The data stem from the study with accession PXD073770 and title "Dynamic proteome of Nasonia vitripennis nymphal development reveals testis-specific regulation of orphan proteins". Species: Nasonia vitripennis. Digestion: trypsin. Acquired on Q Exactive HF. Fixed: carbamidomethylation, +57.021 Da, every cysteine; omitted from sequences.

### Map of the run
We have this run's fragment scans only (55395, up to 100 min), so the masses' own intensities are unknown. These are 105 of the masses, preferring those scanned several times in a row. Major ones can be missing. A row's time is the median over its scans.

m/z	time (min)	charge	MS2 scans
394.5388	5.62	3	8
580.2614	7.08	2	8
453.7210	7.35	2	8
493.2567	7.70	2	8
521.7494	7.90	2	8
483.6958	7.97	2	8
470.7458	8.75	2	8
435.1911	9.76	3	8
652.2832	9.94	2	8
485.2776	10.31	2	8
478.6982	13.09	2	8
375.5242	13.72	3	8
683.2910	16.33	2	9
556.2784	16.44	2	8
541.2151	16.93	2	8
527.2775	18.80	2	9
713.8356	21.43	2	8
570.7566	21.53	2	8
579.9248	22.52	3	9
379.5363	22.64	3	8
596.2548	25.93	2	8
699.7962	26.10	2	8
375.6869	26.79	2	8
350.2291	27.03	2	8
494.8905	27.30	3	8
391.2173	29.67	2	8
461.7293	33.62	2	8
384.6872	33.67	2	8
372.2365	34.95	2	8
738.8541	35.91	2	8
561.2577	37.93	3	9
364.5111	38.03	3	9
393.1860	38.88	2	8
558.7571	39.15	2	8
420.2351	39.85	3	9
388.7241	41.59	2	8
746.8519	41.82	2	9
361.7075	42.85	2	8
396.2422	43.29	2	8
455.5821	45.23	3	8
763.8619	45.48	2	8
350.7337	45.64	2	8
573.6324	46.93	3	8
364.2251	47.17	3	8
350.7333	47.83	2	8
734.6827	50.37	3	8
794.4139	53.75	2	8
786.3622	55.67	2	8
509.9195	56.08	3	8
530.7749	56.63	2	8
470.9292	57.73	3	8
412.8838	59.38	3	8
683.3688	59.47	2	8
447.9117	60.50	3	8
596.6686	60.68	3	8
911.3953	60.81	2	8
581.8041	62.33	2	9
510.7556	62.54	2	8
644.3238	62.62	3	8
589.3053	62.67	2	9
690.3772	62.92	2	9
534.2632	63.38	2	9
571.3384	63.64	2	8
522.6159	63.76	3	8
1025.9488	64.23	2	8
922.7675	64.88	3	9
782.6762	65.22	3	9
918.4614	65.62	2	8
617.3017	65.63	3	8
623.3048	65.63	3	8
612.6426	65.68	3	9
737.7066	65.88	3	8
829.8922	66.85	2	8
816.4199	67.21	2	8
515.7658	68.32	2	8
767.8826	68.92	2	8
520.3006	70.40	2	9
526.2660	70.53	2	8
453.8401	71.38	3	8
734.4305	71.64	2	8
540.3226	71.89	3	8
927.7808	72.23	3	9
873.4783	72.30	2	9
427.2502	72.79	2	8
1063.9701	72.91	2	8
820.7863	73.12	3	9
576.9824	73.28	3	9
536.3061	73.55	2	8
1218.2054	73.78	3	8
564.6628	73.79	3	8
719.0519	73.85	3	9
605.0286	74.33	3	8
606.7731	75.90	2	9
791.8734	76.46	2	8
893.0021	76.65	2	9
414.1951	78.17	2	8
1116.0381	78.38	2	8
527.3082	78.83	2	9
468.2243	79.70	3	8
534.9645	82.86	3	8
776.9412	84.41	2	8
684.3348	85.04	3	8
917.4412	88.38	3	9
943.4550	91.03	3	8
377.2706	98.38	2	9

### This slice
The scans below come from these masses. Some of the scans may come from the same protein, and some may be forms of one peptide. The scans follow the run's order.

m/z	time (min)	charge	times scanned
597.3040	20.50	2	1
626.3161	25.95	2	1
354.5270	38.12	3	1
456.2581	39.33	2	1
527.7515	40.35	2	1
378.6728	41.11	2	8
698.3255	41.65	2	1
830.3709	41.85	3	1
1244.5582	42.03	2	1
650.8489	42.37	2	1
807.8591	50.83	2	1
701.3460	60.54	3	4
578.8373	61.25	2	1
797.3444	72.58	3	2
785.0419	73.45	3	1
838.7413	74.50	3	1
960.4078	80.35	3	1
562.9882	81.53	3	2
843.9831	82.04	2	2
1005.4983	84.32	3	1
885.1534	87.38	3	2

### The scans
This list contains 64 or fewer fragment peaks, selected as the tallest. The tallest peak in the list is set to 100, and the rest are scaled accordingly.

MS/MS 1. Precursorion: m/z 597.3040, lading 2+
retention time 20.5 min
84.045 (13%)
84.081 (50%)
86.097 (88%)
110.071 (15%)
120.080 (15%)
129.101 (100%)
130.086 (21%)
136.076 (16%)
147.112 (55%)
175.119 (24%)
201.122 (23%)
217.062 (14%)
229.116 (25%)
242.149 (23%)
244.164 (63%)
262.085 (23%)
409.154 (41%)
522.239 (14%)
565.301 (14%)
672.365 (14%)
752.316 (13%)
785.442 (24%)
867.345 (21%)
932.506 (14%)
Call: M(ox)NFIQDGKPK
Reliability: 0.99
Protein: Uridine diphosphate glucose pyrophosphatase NUDT14 (100117070, A0A7M7GBY6)
Annotated peaks:
mz,ion
84.05,Imm-Q-NH3
84.08,Imm-K-NH3
86.10,Imm-L/I
120.08,Imm-F
129.10,y1-H2O
130.09,y1-NH3
147.11,y1
242.15,int IQ
244.16,y2
262.09,b2
409.15,b3
522.24,b4
565.30,precursor-CH4SO²⁺
672.37,y6
785.44,y7
932.51,y8

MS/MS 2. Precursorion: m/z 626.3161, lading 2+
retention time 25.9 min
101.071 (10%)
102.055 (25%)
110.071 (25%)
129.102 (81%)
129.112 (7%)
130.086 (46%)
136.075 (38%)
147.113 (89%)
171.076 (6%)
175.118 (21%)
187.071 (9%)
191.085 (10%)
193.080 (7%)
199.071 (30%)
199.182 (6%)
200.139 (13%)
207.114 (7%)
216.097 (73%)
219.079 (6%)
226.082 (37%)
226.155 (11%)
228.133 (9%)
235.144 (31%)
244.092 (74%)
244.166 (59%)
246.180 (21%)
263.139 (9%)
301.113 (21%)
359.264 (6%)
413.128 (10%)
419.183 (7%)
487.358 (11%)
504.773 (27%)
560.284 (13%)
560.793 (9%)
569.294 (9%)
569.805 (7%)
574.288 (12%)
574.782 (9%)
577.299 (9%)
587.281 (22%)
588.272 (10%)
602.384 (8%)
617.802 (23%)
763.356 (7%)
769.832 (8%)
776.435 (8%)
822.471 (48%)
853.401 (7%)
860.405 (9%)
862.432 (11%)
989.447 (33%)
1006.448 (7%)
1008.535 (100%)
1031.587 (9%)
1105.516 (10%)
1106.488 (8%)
Call: NEGEGYDKLVK
Reliability: 0.99
Protein: Uncharacterized protein (100120779, A0A7M7G992)
Annotated peaks:
mz,ion
102.06,Imm-E
129.10,y1-H2O
130.09,y1-NH3
136.08,Imm-Y
147.11,y1
187.07,int EG
216.10,a2
226.08,b2-H2O
244.09,b2
246.18,y2
301.11,b3
359.26,y3
413.13,b4-NH3
487.36,y4
504.77,y9²⁺
560.28,y10-H2O²⁺
569.29,y10²⁺
602.38,y5
617.80,precursor-NH3²⁺
822.47,y7
1006.45,b9
1008.54,y9
1105.52,b10

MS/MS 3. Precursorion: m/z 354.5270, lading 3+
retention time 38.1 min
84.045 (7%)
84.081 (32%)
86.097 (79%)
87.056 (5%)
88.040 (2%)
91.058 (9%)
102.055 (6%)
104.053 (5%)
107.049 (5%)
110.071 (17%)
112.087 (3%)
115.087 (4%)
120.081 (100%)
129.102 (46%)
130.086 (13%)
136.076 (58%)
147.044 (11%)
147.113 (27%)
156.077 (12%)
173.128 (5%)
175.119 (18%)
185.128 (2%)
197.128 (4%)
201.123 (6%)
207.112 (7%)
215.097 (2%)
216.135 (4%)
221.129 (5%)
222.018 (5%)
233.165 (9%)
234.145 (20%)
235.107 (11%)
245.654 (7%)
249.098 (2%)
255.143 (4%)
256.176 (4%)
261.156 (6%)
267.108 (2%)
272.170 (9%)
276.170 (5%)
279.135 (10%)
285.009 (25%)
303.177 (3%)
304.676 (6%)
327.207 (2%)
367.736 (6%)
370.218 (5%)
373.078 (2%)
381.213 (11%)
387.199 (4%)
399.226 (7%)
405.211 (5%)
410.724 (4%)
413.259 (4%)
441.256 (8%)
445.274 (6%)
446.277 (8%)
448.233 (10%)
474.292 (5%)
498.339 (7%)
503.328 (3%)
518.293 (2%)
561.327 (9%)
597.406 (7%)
Call: FKEIYFSK
Reliability: 0.90
Protein: Acyl-CoA synthetase short-chain family member 3, mitochondrial (100116884, A0A7M7G3G8)
Annotated peaks:
mz,ion
84.05,Imm-E-H2O
84.08,Imm-K-NH3
86.10,Imm-L/I
102.06,Imm-E
120.08,Imm-F
129.10,y1-H2O
130.09,y1-NH3
136.08,Imm-Y
147.11,y1
207.11,int FS-CO
216.14,y2-H2O
234.15,y2
235.11,int FS
276.17,b2
381.21,y3
387.20,b3-H2O
405.21,b3
518.29,b4

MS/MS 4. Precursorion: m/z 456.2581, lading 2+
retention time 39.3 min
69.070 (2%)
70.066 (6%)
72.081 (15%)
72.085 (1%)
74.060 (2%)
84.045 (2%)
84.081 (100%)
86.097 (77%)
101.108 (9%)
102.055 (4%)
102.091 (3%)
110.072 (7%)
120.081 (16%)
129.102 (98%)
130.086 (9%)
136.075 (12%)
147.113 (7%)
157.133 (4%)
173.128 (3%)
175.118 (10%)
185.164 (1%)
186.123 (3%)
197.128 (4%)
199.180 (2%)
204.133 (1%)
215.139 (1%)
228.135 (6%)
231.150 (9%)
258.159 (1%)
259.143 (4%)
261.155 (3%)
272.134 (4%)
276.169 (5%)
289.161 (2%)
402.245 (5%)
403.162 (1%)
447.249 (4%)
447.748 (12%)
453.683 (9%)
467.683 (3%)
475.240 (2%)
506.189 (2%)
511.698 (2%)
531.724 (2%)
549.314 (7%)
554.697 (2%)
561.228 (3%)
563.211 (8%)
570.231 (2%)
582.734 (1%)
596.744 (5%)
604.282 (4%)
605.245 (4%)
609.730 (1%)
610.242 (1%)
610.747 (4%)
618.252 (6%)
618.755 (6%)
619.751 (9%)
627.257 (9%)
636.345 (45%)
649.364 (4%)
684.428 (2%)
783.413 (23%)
Call: KFSFLNR
Reliability: 0.99
Protein: Uncharacterized protein (100120779, A0A7M7G992)
Annotated peaks:
mz,ion
84.08,Imm-K-NH3
86.10,Imm-L/I
101.11,a1
120.08,Imm-F
175.12,y1
258.16,b2-H2O
259.14,b2-NH3
272.13,y2-NH3
276.17,b2
289.16,y2
402.25,y3
447.25,precursor-H2O²⁺
447.75,precursor-NH3²⁺
549.31,y4
636.35,y5
783.41,y6

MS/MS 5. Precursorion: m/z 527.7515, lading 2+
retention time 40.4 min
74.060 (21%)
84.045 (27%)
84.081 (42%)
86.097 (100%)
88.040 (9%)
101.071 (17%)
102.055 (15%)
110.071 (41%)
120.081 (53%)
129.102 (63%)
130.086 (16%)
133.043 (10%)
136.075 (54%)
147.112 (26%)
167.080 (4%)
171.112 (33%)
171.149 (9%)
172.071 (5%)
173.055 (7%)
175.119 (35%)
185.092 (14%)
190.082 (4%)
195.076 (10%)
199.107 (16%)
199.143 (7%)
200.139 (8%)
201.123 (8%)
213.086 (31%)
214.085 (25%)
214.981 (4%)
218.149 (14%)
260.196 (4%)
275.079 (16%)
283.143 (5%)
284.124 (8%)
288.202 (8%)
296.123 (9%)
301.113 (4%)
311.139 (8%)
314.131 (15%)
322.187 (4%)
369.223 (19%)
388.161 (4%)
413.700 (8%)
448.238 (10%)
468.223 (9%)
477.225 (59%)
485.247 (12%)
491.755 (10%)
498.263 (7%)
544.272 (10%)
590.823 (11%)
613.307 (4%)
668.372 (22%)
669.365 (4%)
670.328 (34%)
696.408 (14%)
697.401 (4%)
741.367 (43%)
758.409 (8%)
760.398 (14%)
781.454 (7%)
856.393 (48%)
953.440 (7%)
Call: TPDAGQYFR
Reliability: 0.99
Protein: Acyl-CoA synthetase short-chain family member 3, mitochondrial (100116884, A0A7M7G3G8)
Annotated peaks:
mz,ion
74.06,a1
84.05,Imm-Q-NH3
88.04,Imm-D
101.07,Imm-Q
120.08,Imm-F
136.08,Imm-Y
171.11,a2
175.12,y1
199.11,b2
284.12,int PDA
296.12,b3-H2O
314.13,b3
322.19,y2
468.22,y3-NH3
477.23,y8²⁺
485.25,y3
613.31,y4
670.33,y5
741.37,y6
856.39,y7
953.44,y8

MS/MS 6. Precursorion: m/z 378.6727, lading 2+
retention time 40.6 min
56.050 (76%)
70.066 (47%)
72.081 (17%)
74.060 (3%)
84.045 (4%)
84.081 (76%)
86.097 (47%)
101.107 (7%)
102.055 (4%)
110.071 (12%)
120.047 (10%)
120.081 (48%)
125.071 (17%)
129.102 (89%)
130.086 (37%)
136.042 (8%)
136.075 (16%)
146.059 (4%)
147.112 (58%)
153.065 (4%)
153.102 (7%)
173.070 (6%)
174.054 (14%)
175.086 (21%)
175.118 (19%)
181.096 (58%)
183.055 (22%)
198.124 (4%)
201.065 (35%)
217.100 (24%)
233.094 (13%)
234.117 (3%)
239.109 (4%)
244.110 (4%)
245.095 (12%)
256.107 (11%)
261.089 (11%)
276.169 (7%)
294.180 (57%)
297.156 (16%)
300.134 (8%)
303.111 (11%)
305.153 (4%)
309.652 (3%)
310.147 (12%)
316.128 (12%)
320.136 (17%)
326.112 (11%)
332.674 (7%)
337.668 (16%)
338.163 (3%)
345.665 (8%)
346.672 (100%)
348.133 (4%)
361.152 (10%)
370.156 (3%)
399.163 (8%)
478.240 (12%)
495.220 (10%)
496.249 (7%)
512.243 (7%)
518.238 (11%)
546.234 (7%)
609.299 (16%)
Call: no reliable match

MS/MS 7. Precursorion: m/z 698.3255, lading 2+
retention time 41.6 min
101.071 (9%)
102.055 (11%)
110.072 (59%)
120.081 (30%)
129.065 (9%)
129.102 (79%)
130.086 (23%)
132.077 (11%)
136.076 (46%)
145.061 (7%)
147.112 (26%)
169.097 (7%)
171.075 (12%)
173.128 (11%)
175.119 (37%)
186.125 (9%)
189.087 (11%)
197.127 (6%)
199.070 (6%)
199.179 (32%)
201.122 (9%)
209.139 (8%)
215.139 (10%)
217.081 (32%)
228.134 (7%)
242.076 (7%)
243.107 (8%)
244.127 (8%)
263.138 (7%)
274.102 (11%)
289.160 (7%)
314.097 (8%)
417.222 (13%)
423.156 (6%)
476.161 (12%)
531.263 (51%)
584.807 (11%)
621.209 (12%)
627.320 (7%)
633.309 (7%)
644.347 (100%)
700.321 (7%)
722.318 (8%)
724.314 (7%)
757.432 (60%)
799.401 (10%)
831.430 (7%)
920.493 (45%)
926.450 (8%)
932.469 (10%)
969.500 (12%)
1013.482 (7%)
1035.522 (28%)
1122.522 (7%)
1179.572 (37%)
Call: TDGSDYILNQNR
Reliability: 0.99
Protein: Acyl-CoA synthetase short-chain family member 3, mitochondrial (100116884, A0A7M7G3G8)
Annotated peaks:
mz,ion
101.07,Imm-Q
136.08,Imm-Y
145.06,int GS
175.12,y1
189.09,a2
199.07,b2-H2O
217.08,b2
228.13,int LN
243.11,int NQ
274.10,b3
289.16,y2
417.22,y3
476.16,b5
531.26,y4
621.21,b6-H2O
627.32,y5-NH3
644.35,y5
757.43,y6
920.49,y7
1035.52,y8
1179.57,y10

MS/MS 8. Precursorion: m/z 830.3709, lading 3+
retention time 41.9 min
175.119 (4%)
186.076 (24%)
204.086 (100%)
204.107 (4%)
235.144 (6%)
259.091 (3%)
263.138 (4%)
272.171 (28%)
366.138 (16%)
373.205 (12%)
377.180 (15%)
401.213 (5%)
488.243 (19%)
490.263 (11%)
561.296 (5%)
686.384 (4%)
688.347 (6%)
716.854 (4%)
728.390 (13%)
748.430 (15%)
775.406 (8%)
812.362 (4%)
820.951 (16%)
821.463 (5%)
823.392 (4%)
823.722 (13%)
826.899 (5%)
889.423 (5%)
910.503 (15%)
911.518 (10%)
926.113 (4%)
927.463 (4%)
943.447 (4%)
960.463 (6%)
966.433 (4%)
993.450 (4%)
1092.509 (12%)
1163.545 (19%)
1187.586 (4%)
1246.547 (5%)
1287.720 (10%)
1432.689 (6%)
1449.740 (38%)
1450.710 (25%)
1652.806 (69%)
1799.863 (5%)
Call: VYNIANSSISEPR plus an N-glycan near 1038 Da; its composition is open, taking the precursor as the M+1 isotope peak
Reliability: 0.90
Protein: Uncharacterized protein (100120779, A0A7M7G992)
Annotated peaks:
mz,ion
175.12,y1
186.08,HexNAc-H2O oxonium
204.09,HexNAc oxonium
235.14,a2
263.14,b2
272.17,y2
366.14,HexHexNAc oxonium
377.18,b3
401.21,y3
488.24,y4
490.26,b4
561.30,b5
775.41,y7
826.90,Y1²⁺
889.42,y8
943.45,y9-NH3
960.46,y9
1187.59,y11
1449.74,Y0
1652.81,Y1

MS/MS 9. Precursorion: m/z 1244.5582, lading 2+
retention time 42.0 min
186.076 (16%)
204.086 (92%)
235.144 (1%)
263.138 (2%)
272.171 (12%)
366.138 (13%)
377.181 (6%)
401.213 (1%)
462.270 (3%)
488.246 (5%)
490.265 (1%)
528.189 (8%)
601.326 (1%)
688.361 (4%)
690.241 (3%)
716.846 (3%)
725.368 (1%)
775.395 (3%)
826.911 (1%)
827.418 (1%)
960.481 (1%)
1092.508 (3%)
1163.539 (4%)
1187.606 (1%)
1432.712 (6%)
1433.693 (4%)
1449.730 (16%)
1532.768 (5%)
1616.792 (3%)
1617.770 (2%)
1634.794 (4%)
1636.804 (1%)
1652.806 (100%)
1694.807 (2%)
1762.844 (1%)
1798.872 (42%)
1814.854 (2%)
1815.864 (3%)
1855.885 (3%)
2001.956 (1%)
Call: VYNIAN(HexNAc2Hex3Fuc1)SSISEPR
Reliability: 0.90
Protein: Uncharacterized protein (100120779, A0A7M7G992)
Annotated peaks:
mz,ion
186.08,HexNAc-H2O oxonium
204.09,HexNAc oxonium
235.14,a2
263.14,b2
272.17,y2
366.14,HexHexNAc oxonium
377.18,b3
401.21,y3
462.27,a4
488.25,y4
490.27,b4
528.19,Hex2HexNAc oxonium
601.33,y5
688.36,y6
725.37,Y0²⁺
775.40,y7
826.91,Y1²⁺
827.42,Y1²⁺ M+1
960.48,y9
1187.61,y11
1449.73,Y0
1652.81,Y1
1798.87,Y1+Fuc
1855.89,Y2
2001.96,Y2+Fuc

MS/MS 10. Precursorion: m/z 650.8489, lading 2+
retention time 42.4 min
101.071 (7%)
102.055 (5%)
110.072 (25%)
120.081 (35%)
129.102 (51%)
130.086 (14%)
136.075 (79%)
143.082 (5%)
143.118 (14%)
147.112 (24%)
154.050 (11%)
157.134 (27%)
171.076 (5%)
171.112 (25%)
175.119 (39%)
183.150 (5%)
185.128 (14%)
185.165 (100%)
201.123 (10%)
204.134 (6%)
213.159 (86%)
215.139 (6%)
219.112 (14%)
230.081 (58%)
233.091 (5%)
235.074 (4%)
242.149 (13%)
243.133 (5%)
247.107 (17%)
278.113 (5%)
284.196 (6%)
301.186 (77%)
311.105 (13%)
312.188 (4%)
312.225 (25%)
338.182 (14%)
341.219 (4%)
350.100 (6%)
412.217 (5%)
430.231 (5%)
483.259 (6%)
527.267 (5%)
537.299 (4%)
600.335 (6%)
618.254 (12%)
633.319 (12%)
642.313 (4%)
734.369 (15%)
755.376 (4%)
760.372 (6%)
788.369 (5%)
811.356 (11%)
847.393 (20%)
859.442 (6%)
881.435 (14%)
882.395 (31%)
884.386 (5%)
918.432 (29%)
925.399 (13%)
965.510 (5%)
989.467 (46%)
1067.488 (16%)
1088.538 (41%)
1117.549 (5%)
Call: VIVAASCGLEPGK
Reliability: 0.99
Protein: Acyl-CoA synthetase short-chain family member 3, mitochondrial (100116884, A0A7M7G3G8)
Annotated peaks:
mz,ion
102.06,Imm-E
129.10,y1-H2O
130.09,y1-NH3
143.08,int AA
143.12,int VA-CO
147.11,y1
171.11,int VA
185.17,a2
204.13,y2
213.16,b2
215.14,int LE-CO
242.15,int VAA
243.13,int LE
284.20,int IVA
301.19,y3
312.23,b3
412.22,y4-H2O
430.23,y4
600.34,y6
847.39,y8
918.43,y9
989.47,y10
1088.54,y11

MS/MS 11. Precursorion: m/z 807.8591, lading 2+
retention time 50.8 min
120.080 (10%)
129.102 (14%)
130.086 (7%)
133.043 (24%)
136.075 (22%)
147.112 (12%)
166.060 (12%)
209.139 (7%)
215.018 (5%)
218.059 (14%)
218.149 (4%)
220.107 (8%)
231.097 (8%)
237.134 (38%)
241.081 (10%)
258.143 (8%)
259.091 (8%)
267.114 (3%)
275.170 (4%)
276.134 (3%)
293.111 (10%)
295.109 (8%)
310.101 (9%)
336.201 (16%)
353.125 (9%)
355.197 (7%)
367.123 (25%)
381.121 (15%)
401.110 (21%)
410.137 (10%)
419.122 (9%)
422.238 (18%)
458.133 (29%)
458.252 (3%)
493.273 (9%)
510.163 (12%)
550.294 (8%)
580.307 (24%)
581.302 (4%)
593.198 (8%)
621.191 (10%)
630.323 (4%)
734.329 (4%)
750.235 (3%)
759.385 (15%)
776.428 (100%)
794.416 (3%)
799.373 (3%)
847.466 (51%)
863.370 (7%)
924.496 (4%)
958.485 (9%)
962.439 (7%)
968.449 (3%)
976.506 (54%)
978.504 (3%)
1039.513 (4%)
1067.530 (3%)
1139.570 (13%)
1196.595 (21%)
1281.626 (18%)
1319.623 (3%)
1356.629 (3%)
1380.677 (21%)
Call: EECGYEAPVSAFQK
Reliability: 0.99
Protein: Uridine diphosphate glucose pyrophosphatase NUDT14 (100117070, A0A7M7GBY6)
Annotated peaks:
mz,ion
120.08,Imm-F
129.10,y1-H2O
130.09,y1-NH3
133.04,Imm-C(cam)
136.08,Imm-Y
147.11,y1
218.06,int CG
231.10,a2
241.08,b2-H2O
258.14,y2-NH3
259.09,b2
275.17,y2
276.13,int FQ
293.11,int YE
355.20,int APVS
381.12,int CGY
401.11,b3-H2O
419.12,b3
422.24,y3
458.13,b4-H2O
493.27,y4
510.16,int ECGY
580.31,y5
621.19,b5-H2O
630.32,int PVSAFQ
734.33,y13-H2O²⁺
750.24,b6-H2O
776.43,y7
847.47,y8
958.49,y9-H2O
976.51,y9
1139.57,y10
1196.60,y11
1356.63,y12

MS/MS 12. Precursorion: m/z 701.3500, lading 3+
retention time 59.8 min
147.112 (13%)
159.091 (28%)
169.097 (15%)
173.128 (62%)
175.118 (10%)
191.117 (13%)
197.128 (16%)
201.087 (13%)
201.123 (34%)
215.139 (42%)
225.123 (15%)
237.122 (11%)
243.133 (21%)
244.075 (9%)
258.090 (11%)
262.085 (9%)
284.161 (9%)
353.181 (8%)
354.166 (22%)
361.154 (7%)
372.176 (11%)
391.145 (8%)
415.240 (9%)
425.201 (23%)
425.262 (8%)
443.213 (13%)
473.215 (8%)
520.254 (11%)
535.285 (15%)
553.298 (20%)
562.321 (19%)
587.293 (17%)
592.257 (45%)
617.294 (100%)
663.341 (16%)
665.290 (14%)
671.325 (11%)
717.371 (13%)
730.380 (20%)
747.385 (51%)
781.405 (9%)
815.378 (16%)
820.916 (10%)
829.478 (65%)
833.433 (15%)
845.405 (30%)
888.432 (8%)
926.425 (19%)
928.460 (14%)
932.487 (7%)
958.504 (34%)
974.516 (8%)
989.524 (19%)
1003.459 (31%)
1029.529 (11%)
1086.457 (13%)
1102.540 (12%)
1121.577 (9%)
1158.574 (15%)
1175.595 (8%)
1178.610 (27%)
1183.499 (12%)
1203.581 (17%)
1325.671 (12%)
Call: SLCTFPAFGYEPAVHHIR
Reliability: 0.99
Protein: Uncharacterized protein (100120779, A0A7M7G992)
Annotated peaks:
mz,ion
173.13,a2
175.12,y1
201.12,b2
361.15,b3
415.24,y7²⁺
425.26,y3
562.32,y4
663.34,y11²⁺
665.29,int PAFGYE
747.39,y13²⁺
820.92,y14²⁺
829.48,y7
1121.58,y9
1178.61,y10
1325.67,y11
Likely interfering peptide: EIEALDLPPM(ox)EK, charge 2, m/z 700.85; its peaks: y1 147.11, b2 243.13, b3 372.18, b4 443.21, y5 617.29, b6 671.33, y6 730.38, y7 845.41, y9 1029.53, y10 1158.57

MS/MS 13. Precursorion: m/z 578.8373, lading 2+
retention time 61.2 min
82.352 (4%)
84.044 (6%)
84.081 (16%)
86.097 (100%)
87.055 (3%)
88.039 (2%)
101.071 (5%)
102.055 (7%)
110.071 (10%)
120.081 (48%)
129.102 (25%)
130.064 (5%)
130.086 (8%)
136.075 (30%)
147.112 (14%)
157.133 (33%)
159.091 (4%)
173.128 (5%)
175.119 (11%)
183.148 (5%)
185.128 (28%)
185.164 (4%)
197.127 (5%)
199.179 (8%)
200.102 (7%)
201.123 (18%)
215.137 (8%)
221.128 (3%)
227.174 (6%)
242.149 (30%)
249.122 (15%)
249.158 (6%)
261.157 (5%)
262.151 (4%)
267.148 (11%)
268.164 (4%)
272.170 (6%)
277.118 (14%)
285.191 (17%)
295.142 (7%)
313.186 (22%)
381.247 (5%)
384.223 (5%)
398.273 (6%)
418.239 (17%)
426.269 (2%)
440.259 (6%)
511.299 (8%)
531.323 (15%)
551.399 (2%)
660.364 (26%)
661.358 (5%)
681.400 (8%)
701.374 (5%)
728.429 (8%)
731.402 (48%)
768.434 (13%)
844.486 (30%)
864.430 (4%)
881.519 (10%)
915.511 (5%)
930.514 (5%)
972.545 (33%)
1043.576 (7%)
Call: LAGALAELGVSR
Reliability: 0.99
Protein: Acyl-CoA synthetase short-chain family member 3, mitochondrial (100116884, A0A7M7G3G8)
Annotated peaks:
mz,ion
84.04,Imm-E-H2O
86.10,Imm-L/I
102.06,Imm-E
157.13,a2
175.12,y1
185.13,b2
200.10,int AGA
242.15,b3
262.15,y2
285.19,a4
313.19,b4
398.27,a5
418.24,y4
426.27,b5
531.32,y5
660.36,y6
731.40,y7
844.49,y8
972.55,y10
1043.58,y11
Likely interfering peptide: FELSGIAPAPR, charge 2, m/z 579.32; its peaks: y2 272.17, b2 277.12, y4 440.26, y5 511.30, y7 681.40, y8 768.43, y9 881.52

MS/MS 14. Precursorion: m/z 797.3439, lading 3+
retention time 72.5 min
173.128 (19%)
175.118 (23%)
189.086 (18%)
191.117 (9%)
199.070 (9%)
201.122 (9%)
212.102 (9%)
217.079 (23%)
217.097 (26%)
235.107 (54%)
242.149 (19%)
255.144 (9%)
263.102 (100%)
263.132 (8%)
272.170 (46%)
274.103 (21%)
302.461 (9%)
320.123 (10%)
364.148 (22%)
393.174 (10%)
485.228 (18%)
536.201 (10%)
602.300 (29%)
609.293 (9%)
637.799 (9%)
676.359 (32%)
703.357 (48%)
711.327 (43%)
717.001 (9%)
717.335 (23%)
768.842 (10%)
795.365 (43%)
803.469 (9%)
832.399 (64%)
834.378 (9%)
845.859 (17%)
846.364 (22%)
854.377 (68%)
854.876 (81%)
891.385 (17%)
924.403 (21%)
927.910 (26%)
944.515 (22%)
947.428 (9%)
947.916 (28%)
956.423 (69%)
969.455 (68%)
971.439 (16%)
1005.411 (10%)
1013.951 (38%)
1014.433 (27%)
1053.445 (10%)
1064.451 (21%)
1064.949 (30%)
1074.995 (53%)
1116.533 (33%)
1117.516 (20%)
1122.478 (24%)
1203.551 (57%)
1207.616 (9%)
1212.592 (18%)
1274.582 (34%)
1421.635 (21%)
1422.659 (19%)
Call: FDTDGFNGDFASFHETGCIPR
Reliability: 0.99
Protein: Uncharacterized protein (100120779, A0A7M7G992)
Annotated peaks:
mz,ion
175.12,y1
189.09,int DT-CO
199.07,int DT-H2O
217.08,int DT
235.11,a2
255.14,y2-NH3
263.10,b2
272.17,y2
274.10,int TDG
320.12,int DGF
364.15,b3
485.23,y8²⁺
536.20,b5
602.30,y5
637.80,y11²⁺
703.36,y6
711.33,y12²⁺
768.84,y13²⁺
832.40,y7
845.86,y15-NH3²⁺
846.36,y15-NH3²⁺ M+1
854.38,y15²⁺
854.88,y15²⁺ M+1
927.91,y16²⁺
947.43,y17-H2O²⁺
947.92,y17-NH3²⁺
956.42,y17²⁺
969.46,y8
1005.41,y18-NH3²⁺
1013.95,y18²⁺
1064.45,y19²⁺
1064.95,y19²⁺ M+1
1116.53,y9
1203.55,y10
1274.58,y11
1421.64,y12

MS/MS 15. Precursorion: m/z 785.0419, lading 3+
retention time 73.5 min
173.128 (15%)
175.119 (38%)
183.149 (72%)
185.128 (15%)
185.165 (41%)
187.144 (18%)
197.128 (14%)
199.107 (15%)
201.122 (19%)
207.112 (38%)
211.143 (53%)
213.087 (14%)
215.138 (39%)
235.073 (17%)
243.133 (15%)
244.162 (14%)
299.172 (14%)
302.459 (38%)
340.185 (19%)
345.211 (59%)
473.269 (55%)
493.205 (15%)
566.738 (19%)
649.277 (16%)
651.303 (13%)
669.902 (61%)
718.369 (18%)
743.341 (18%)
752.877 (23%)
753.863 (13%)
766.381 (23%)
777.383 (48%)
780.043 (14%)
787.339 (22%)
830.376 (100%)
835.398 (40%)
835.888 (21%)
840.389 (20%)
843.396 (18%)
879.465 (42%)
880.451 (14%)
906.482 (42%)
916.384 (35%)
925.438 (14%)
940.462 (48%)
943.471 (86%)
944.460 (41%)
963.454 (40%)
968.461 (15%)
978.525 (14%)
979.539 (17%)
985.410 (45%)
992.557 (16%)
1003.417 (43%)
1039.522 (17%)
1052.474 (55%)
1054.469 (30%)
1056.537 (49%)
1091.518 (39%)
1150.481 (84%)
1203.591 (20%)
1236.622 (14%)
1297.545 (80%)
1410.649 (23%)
Call: KGDEDEIESFFLLSM(ox)NHPTK
Reliability: 0.90
Protein: Uncharacterized protein (100120779, A0A7M7G992)
Annotated peaks:
mz,ion
345.21,y3
493.21,b9-H2O²⁺
566.74,b10-H2O²⁺
649.28,b11²⁺
743.34,y6
766.38,y7-CH4SO
787.34,b7
830.38,y7
879.47,y8-CH4SO
916.38,b8
925.44,y8-H2O
943.47,y8
985.41,b9-H2O
1003.42,b9
1039.52,y9-NH3
1056.54,y9
1150.48,b10
1203.59,y10
1297.55,b11
1410.65,b12

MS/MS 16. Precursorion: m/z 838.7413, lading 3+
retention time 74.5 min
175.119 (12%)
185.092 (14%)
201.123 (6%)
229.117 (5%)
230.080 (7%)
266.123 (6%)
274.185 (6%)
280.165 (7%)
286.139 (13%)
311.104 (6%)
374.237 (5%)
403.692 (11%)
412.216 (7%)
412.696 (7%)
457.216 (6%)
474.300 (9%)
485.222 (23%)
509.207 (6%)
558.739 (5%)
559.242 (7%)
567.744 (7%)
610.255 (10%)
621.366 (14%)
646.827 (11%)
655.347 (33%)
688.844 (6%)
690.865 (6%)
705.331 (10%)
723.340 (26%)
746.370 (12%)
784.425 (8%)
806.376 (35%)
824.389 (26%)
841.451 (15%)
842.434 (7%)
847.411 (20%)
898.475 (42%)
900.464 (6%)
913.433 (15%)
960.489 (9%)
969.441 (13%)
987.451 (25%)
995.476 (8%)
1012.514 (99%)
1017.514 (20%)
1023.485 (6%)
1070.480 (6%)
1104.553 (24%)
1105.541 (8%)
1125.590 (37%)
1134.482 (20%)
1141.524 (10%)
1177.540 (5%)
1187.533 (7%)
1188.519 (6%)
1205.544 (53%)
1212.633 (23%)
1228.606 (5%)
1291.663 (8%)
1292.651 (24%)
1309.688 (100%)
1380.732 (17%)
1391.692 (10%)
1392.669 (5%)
Call: HQDQTLTYM(ox)APSINGGYFSIVR
Reliability: 0.99
Protein: Uncharacterized protein (100120779, A0A7M7G992)
Annotated peaks:
mz,ion
175.12,y1
185.09,int PS
201.12,int SI
266.12,b2
274.19,y2
311.10,int YM(ox)
403.69,b7-H2O²⁺
412.22,int PSIN
412.70,b7²⁺
474.30,y4
485.22,b8-H2O²⁺
509.21,b4
558.74,b9-H2O²⁺
559.24,b9-H2O²⁺ M+1
567.74,b9²⁺
610.26,b5
621.37,y5
646.83,y12-NH3²⁺
655.35,y12²⁺
690.87,y13²⁺
705.33,b6-H2O
723.34,b6
784.43,y6
806.38,b7-H2O
824.39,b7
841.45,y7
898.48,y8
969.44,b8-H2O
987.45,b8
995.48,y9-NH3
1012.51,y9
1070.48,b9-CH4SO
1125.59,y10
1134.48,b9
1141.52,b10-CH4SO
1212.63,y11
1291.66,y12-H2O
1292.65,y12-NH3
1309.69,y12
1380.73,y13
Likely interfering peptide: ANNGKELDAVLWTSGLTNEENLK, charge 3, m/z 839.43; its peaks: y3 374.24, y7 847.41, b9 913.43, y8 960.49, y9 1017.51, y10 1104.55

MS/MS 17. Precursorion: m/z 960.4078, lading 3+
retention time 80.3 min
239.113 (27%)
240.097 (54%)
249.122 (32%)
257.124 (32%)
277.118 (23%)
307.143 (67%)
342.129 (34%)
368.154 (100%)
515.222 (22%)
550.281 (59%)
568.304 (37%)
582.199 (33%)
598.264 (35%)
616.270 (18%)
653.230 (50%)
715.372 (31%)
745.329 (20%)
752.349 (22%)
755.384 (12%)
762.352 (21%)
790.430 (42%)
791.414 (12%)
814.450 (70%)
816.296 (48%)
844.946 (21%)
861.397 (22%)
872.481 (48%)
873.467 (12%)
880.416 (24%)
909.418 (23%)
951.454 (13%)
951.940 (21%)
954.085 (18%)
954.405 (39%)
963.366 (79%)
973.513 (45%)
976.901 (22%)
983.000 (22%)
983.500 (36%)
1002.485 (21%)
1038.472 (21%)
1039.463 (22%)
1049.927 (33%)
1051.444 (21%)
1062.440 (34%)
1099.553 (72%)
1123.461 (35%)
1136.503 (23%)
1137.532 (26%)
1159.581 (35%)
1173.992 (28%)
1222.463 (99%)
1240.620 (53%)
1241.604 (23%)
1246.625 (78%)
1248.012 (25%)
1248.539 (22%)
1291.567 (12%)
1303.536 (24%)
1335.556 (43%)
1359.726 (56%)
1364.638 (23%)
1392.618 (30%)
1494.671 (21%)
Call: QQQFTFFEEDDKICVFYACDCK via the M+1 peak
Reliability: 0.99
Protein: Uncharacterized protein (100120779, A0A7M7G992)
Annotated peaks:
mz,ion
239.11,b2-H2O
240.10,b2-NH3
249.12,int FT
257.12,b2
277.12,int FE
307.14,y2
368.15,b3-NH3
515.22,b4-NH3
582.20,y4
616.27,b5-NH3
653.23,y5
762.35,b6-H2O
816.30,y6
909.42,b7-H2O
954.41,precursor-NH3³⁺
963.37,y7
1038.47,b8-H2O
1049.93,y16²⁺
1062.44,y8
1123.46,y17²⁺
1173.99,y18²⁺
1222.46,y9
1335.56,y10

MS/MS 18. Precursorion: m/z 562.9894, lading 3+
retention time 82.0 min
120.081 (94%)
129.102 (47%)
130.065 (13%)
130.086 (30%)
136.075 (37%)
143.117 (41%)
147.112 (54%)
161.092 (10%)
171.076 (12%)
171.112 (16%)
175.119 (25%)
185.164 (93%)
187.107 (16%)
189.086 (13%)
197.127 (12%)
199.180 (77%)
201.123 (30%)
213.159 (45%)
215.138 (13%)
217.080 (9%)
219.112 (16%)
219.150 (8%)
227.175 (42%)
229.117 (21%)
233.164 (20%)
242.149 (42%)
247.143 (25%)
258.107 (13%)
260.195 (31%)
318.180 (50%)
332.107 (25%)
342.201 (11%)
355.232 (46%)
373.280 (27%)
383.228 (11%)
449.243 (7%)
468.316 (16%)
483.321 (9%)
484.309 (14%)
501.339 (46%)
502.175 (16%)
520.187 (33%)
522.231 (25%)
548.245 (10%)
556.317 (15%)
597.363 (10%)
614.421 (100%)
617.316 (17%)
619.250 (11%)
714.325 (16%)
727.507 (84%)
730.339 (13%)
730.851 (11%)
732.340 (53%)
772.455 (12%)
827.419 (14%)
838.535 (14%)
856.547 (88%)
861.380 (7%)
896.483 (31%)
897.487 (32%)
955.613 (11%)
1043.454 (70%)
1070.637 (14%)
Call: LVSTSEDVEILQIIK
Reliability: 0.99
Protein: Uncharacterized protein (100120779, A0A7M7G992)
Annotated peaks:
mz,ion
129.10,y1-H2O
130.09,y1-NH3
147.11,y1
185.16,a2
213.16,b2
260.20,y2
332.11,int SED
342.20,int VEI
355.23,int ILQ
373.28,y3
383.23,b4-H2O
468.32,int ILQI
484.31,y4-NH3
501.34,y4
614.42,y5
617.32,b6
714.33,b7-H2O
727.51,y6
732.34,b7
838.54,y7-H2O
856.55,y7
955.61,y8
1070.64,y9

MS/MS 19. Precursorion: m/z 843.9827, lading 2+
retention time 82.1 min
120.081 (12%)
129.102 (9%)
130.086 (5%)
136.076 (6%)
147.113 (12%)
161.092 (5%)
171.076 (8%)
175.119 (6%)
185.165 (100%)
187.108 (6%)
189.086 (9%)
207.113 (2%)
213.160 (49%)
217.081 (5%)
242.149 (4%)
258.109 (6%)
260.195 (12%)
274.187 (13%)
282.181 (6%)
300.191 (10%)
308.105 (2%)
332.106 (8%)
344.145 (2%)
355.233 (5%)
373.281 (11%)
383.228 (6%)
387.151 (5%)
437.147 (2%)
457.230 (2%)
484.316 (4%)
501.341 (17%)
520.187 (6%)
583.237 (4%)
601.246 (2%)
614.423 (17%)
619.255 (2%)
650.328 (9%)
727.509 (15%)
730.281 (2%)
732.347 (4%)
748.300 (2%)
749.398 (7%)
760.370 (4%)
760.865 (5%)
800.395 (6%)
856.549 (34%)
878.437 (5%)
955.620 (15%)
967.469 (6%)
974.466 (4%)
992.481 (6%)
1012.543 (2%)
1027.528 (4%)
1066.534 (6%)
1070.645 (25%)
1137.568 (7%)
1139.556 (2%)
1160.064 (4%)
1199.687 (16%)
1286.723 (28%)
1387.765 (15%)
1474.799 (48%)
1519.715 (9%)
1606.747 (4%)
The same neutral mass as scan 18, at another charge and at about the same time. The peaks in common include scan 18's y2, y3, y4, y5, y6, y7, y8 and y9.
Call: LVSTSEDVEILQIIK
Reliability: 0.99
Protein: Uncharacterized protein (100120779, A0A7M7G992)
Annotated peaks:
mz,ion
129.10,y1-H2O
130.09,y1-NH3
147.11,y1
161.09,int ST-CO
171.08,int ST-H2O
185.17,a2
187.11,int VS
189.09,int ST
213.16,b2
217.08,int SE
242.15,int LQ
260.20,y2
282.18,b3-H2O
300.19,b3
332.11,int SED
344.15,int EDV
355.23,int ILQ
373.28,y3
383.23,b4-H2O
457.23,int DVEI
484.32,y4-NH3
501.34,y4
614.42,y5
727.51,y6
732.35,b7
856.55,y7
955.62,y8
1070.65,y9
1199.69,y10
1286.72,y11
1387.77,y12
1474.80,y13

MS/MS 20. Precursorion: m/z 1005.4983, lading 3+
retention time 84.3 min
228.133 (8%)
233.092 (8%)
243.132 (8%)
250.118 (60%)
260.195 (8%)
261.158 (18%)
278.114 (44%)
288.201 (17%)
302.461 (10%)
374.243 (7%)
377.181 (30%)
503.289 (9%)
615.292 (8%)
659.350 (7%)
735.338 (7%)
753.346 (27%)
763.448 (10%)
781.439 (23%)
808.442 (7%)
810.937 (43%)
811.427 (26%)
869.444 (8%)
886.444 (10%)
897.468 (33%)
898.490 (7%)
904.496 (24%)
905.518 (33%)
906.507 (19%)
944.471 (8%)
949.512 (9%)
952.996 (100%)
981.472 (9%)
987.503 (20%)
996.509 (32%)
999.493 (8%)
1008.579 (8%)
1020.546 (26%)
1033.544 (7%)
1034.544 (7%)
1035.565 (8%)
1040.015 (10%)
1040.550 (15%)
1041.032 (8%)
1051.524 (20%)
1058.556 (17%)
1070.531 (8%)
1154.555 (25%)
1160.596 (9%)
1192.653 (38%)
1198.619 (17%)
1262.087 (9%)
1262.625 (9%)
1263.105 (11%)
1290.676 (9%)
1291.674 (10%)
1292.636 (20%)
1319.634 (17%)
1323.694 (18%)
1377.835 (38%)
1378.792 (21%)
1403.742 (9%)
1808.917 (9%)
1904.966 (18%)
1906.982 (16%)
Call: NYVNSEEVSSPPCFLNGVAWFLNNKK via the M+1 peak
Reliability: 0.65
Competing matches: NYVN(deam)SEEVSSPPCFLNGVAWFLNNKK [0.25]
Protein: Uridine diphosphate glucose pyrophosphatase NUDT14 (100117070, A0A7M7GBY6)
Annotated peaks for the first candidate:
mz,ion
228.13,int GVA
250.12,a2
278.11,b2
377.18,b3
503.29,y4
615.29,int PPCFL
763.45,y6
944.47,y16-NH3²⁺
949.51,y7
953.00,y16²⁺
987.50,y17-H2O²⁺
996.51,y17²⁺
999.49,precursor-NH3³⁺
1020.55,y8
1040.02,y18²⁺
1262.09,y22²⁺
1290.68,y11
1291.67,y11 M+1
1403.74,y12
1904.97,y16

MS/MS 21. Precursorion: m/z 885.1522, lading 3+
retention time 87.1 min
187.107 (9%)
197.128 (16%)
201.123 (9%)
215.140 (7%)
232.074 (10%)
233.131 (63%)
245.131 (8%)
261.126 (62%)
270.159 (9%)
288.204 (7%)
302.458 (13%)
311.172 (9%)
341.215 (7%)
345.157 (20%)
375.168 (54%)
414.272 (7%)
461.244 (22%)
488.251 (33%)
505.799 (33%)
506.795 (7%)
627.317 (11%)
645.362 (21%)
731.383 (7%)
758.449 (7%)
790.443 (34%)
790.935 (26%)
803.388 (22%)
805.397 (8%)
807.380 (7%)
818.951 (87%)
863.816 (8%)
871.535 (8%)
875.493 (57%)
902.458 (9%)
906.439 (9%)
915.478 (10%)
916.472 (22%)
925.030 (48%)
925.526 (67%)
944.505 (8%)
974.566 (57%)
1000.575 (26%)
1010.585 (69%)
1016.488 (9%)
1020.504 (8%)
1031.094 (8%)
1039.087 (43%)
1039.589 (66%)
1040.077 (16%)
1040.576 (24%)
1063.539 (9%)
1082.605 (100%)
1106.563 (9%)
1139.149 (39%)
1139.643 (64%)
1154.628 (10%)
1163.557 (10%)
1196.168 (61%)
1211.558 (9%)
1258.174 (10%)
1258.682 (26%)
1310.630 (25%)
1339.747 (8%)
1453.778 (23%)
Call: M(ox)LNLSEVVIGPFPLDSPWLRPVR via the M+2 peak
Reliability: 0.90
Protein: Uridine diphosphate glucose pyrophosphatase NUDT14 (100117070, A0A7M7GBY6)
Annotated peaks:
mz,ion
197.13,b2-CH4SO
201.12,int LS
233.13,a2
261.13,b2
311.17,b3-CH4SO
375.17,b3
488.25,b4
505.80,y8²⁺
790.44,y13²⁺
803.39,b7
818.95,y14²⁺
875.49,y15²⁺
902.46,b8
925.03,y16²⁺
925.53,y16²⁺ M+1
974.57,y17²⁺
1010.59,y8
1039.09,y18²⁺
1039.59,y18²⁺ M+1
1082.61,y19²⁺
1139.15,y20²⁺
1139.64,y20²⁺ M+1
1196.17,y21²⁺

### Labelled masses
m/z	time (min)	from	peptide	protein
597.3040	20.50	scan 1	M(ox)NFIQDGKPK	Uridine diphosphate glucose pyrophosphatase NUDT14 (A0A7M7GBY6)
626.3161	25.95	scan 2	NEGEGYDKLVK	Uncharacterized protein (A0A7M7G992)
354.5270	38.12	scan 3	FKEIYFSK	Acyl-CoA synthetase short-chain family member 3, mitochondrial (A0A7M7G3G8)
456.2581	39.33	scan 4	KFSFLNR	Uncharacterized protein (A0A7M7G992)
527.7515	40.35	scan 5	TPDAGQYFR	Acyl-CoA synthetase short-chain family member 3, mitochondrial (A0A7M7G3G8)
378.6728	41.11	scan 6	unknown	-
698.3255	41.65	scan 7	TDGSDYILNQNR	Acyl-CoA synthetase short-chain family member 3, mitochondrial (A0A7M7G3G8)
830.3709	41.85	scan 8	VYNIANSSISEPR with an N-glycan of about 1038 Da, composition not settled, taking the precursor as the M+1 isotope peak	Uncharacterized protein (A0A7M7G992)
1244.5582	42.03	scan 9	VYNIAN(HexNAc2Hex3Fuc1)SSISEPR	Uncharacterized protein (A0A7M7G992)
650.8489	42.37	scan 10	VIVAASCGLEPGK	Acyl-CoA synthetase short-chain family member 3, mitochondrial (A0A7M7G3G8)
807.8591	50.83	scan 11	EECGYEAPVSAFQK	Uridine diphosphate glucose pyrophosphatase NUDT14 (A0A7M7GBY6)
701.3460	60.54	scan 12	SLCTFPAFGYEPAVHHIR	Uncharacterized protein (A0A7M7G992)
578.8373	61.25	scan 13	LAGALAELGVSR	Acyl-CoA synthetase short-chain family member 3, mitochondrial (A0A7M7G3G8)
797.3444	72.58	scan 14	FDTDGFNGDFASFHETGCIPR	Uncharacterized protein (A0A7M7G992)
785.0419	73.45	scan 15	KGDEDEIESFFLLSM(ox)NHPTK	Uncharacterized protein (A0A7M7G992)
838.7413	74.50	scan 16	HQDQTLTYM(ox)APSINGGYFSIVR	Uncharacterized protein (A0A7M7G992)
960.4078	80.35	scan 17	QQQFTFFEEDDKICVFYACDCK via the M+1 peak	Uncharacterized protein (A0A7M7G992)
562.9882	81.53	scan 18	LVSTSEDVEILQIIK	Uncharacterized protein (A0A7M7G992)
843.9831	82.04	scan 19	LVSTSEDVEILQIIK	Uncharacterized protein (A0A7M7G992)
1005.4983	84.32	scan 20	NYVNSEEVSSPPCFLNGVAWFLNNKK via the M+1 peak (uncertain)	Uridine diphosphate glucose pyrophosphatase NUDT14 (A0A7M7GBY6)
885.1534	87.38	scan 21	M(ox)LNLSEVVIGPFPLDSPWLRPVR via the M+2 peak	Uridine diphosphate glucose pyrophosphatase NUDT14 (A0A7M7GBY6)

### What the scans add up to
- Scans 1, 11, 20 and 21: 4 peptides of Uridine diphosphate glucose pyrophosphatase NUDT14 (100117070, A0A7M7GBY6). These scans cover residues 17-49, 130-143 and 195-220 of its 224 residues.
- Scans 2, 4, 8, 9, 12, 14, 15, 16, 17, 18 and 19: 9 peptides of Uncharacterized protein (100120779, A0A7M7G992). These scans cover residues 56-75, 103-135, 204-245, 357-377, 379-400 and 402-412 of its 416 residues.
- Scans 3, 5, 7, 10 and 13: 5 peptides of Acyl-CoA synthetase short-chain family member 3, mitochondrial (100116884, A0A7M7G3G8). These scans cover residues 34-45, 145-156, 207-219, 360-368 and 511-518 of its 684 residues.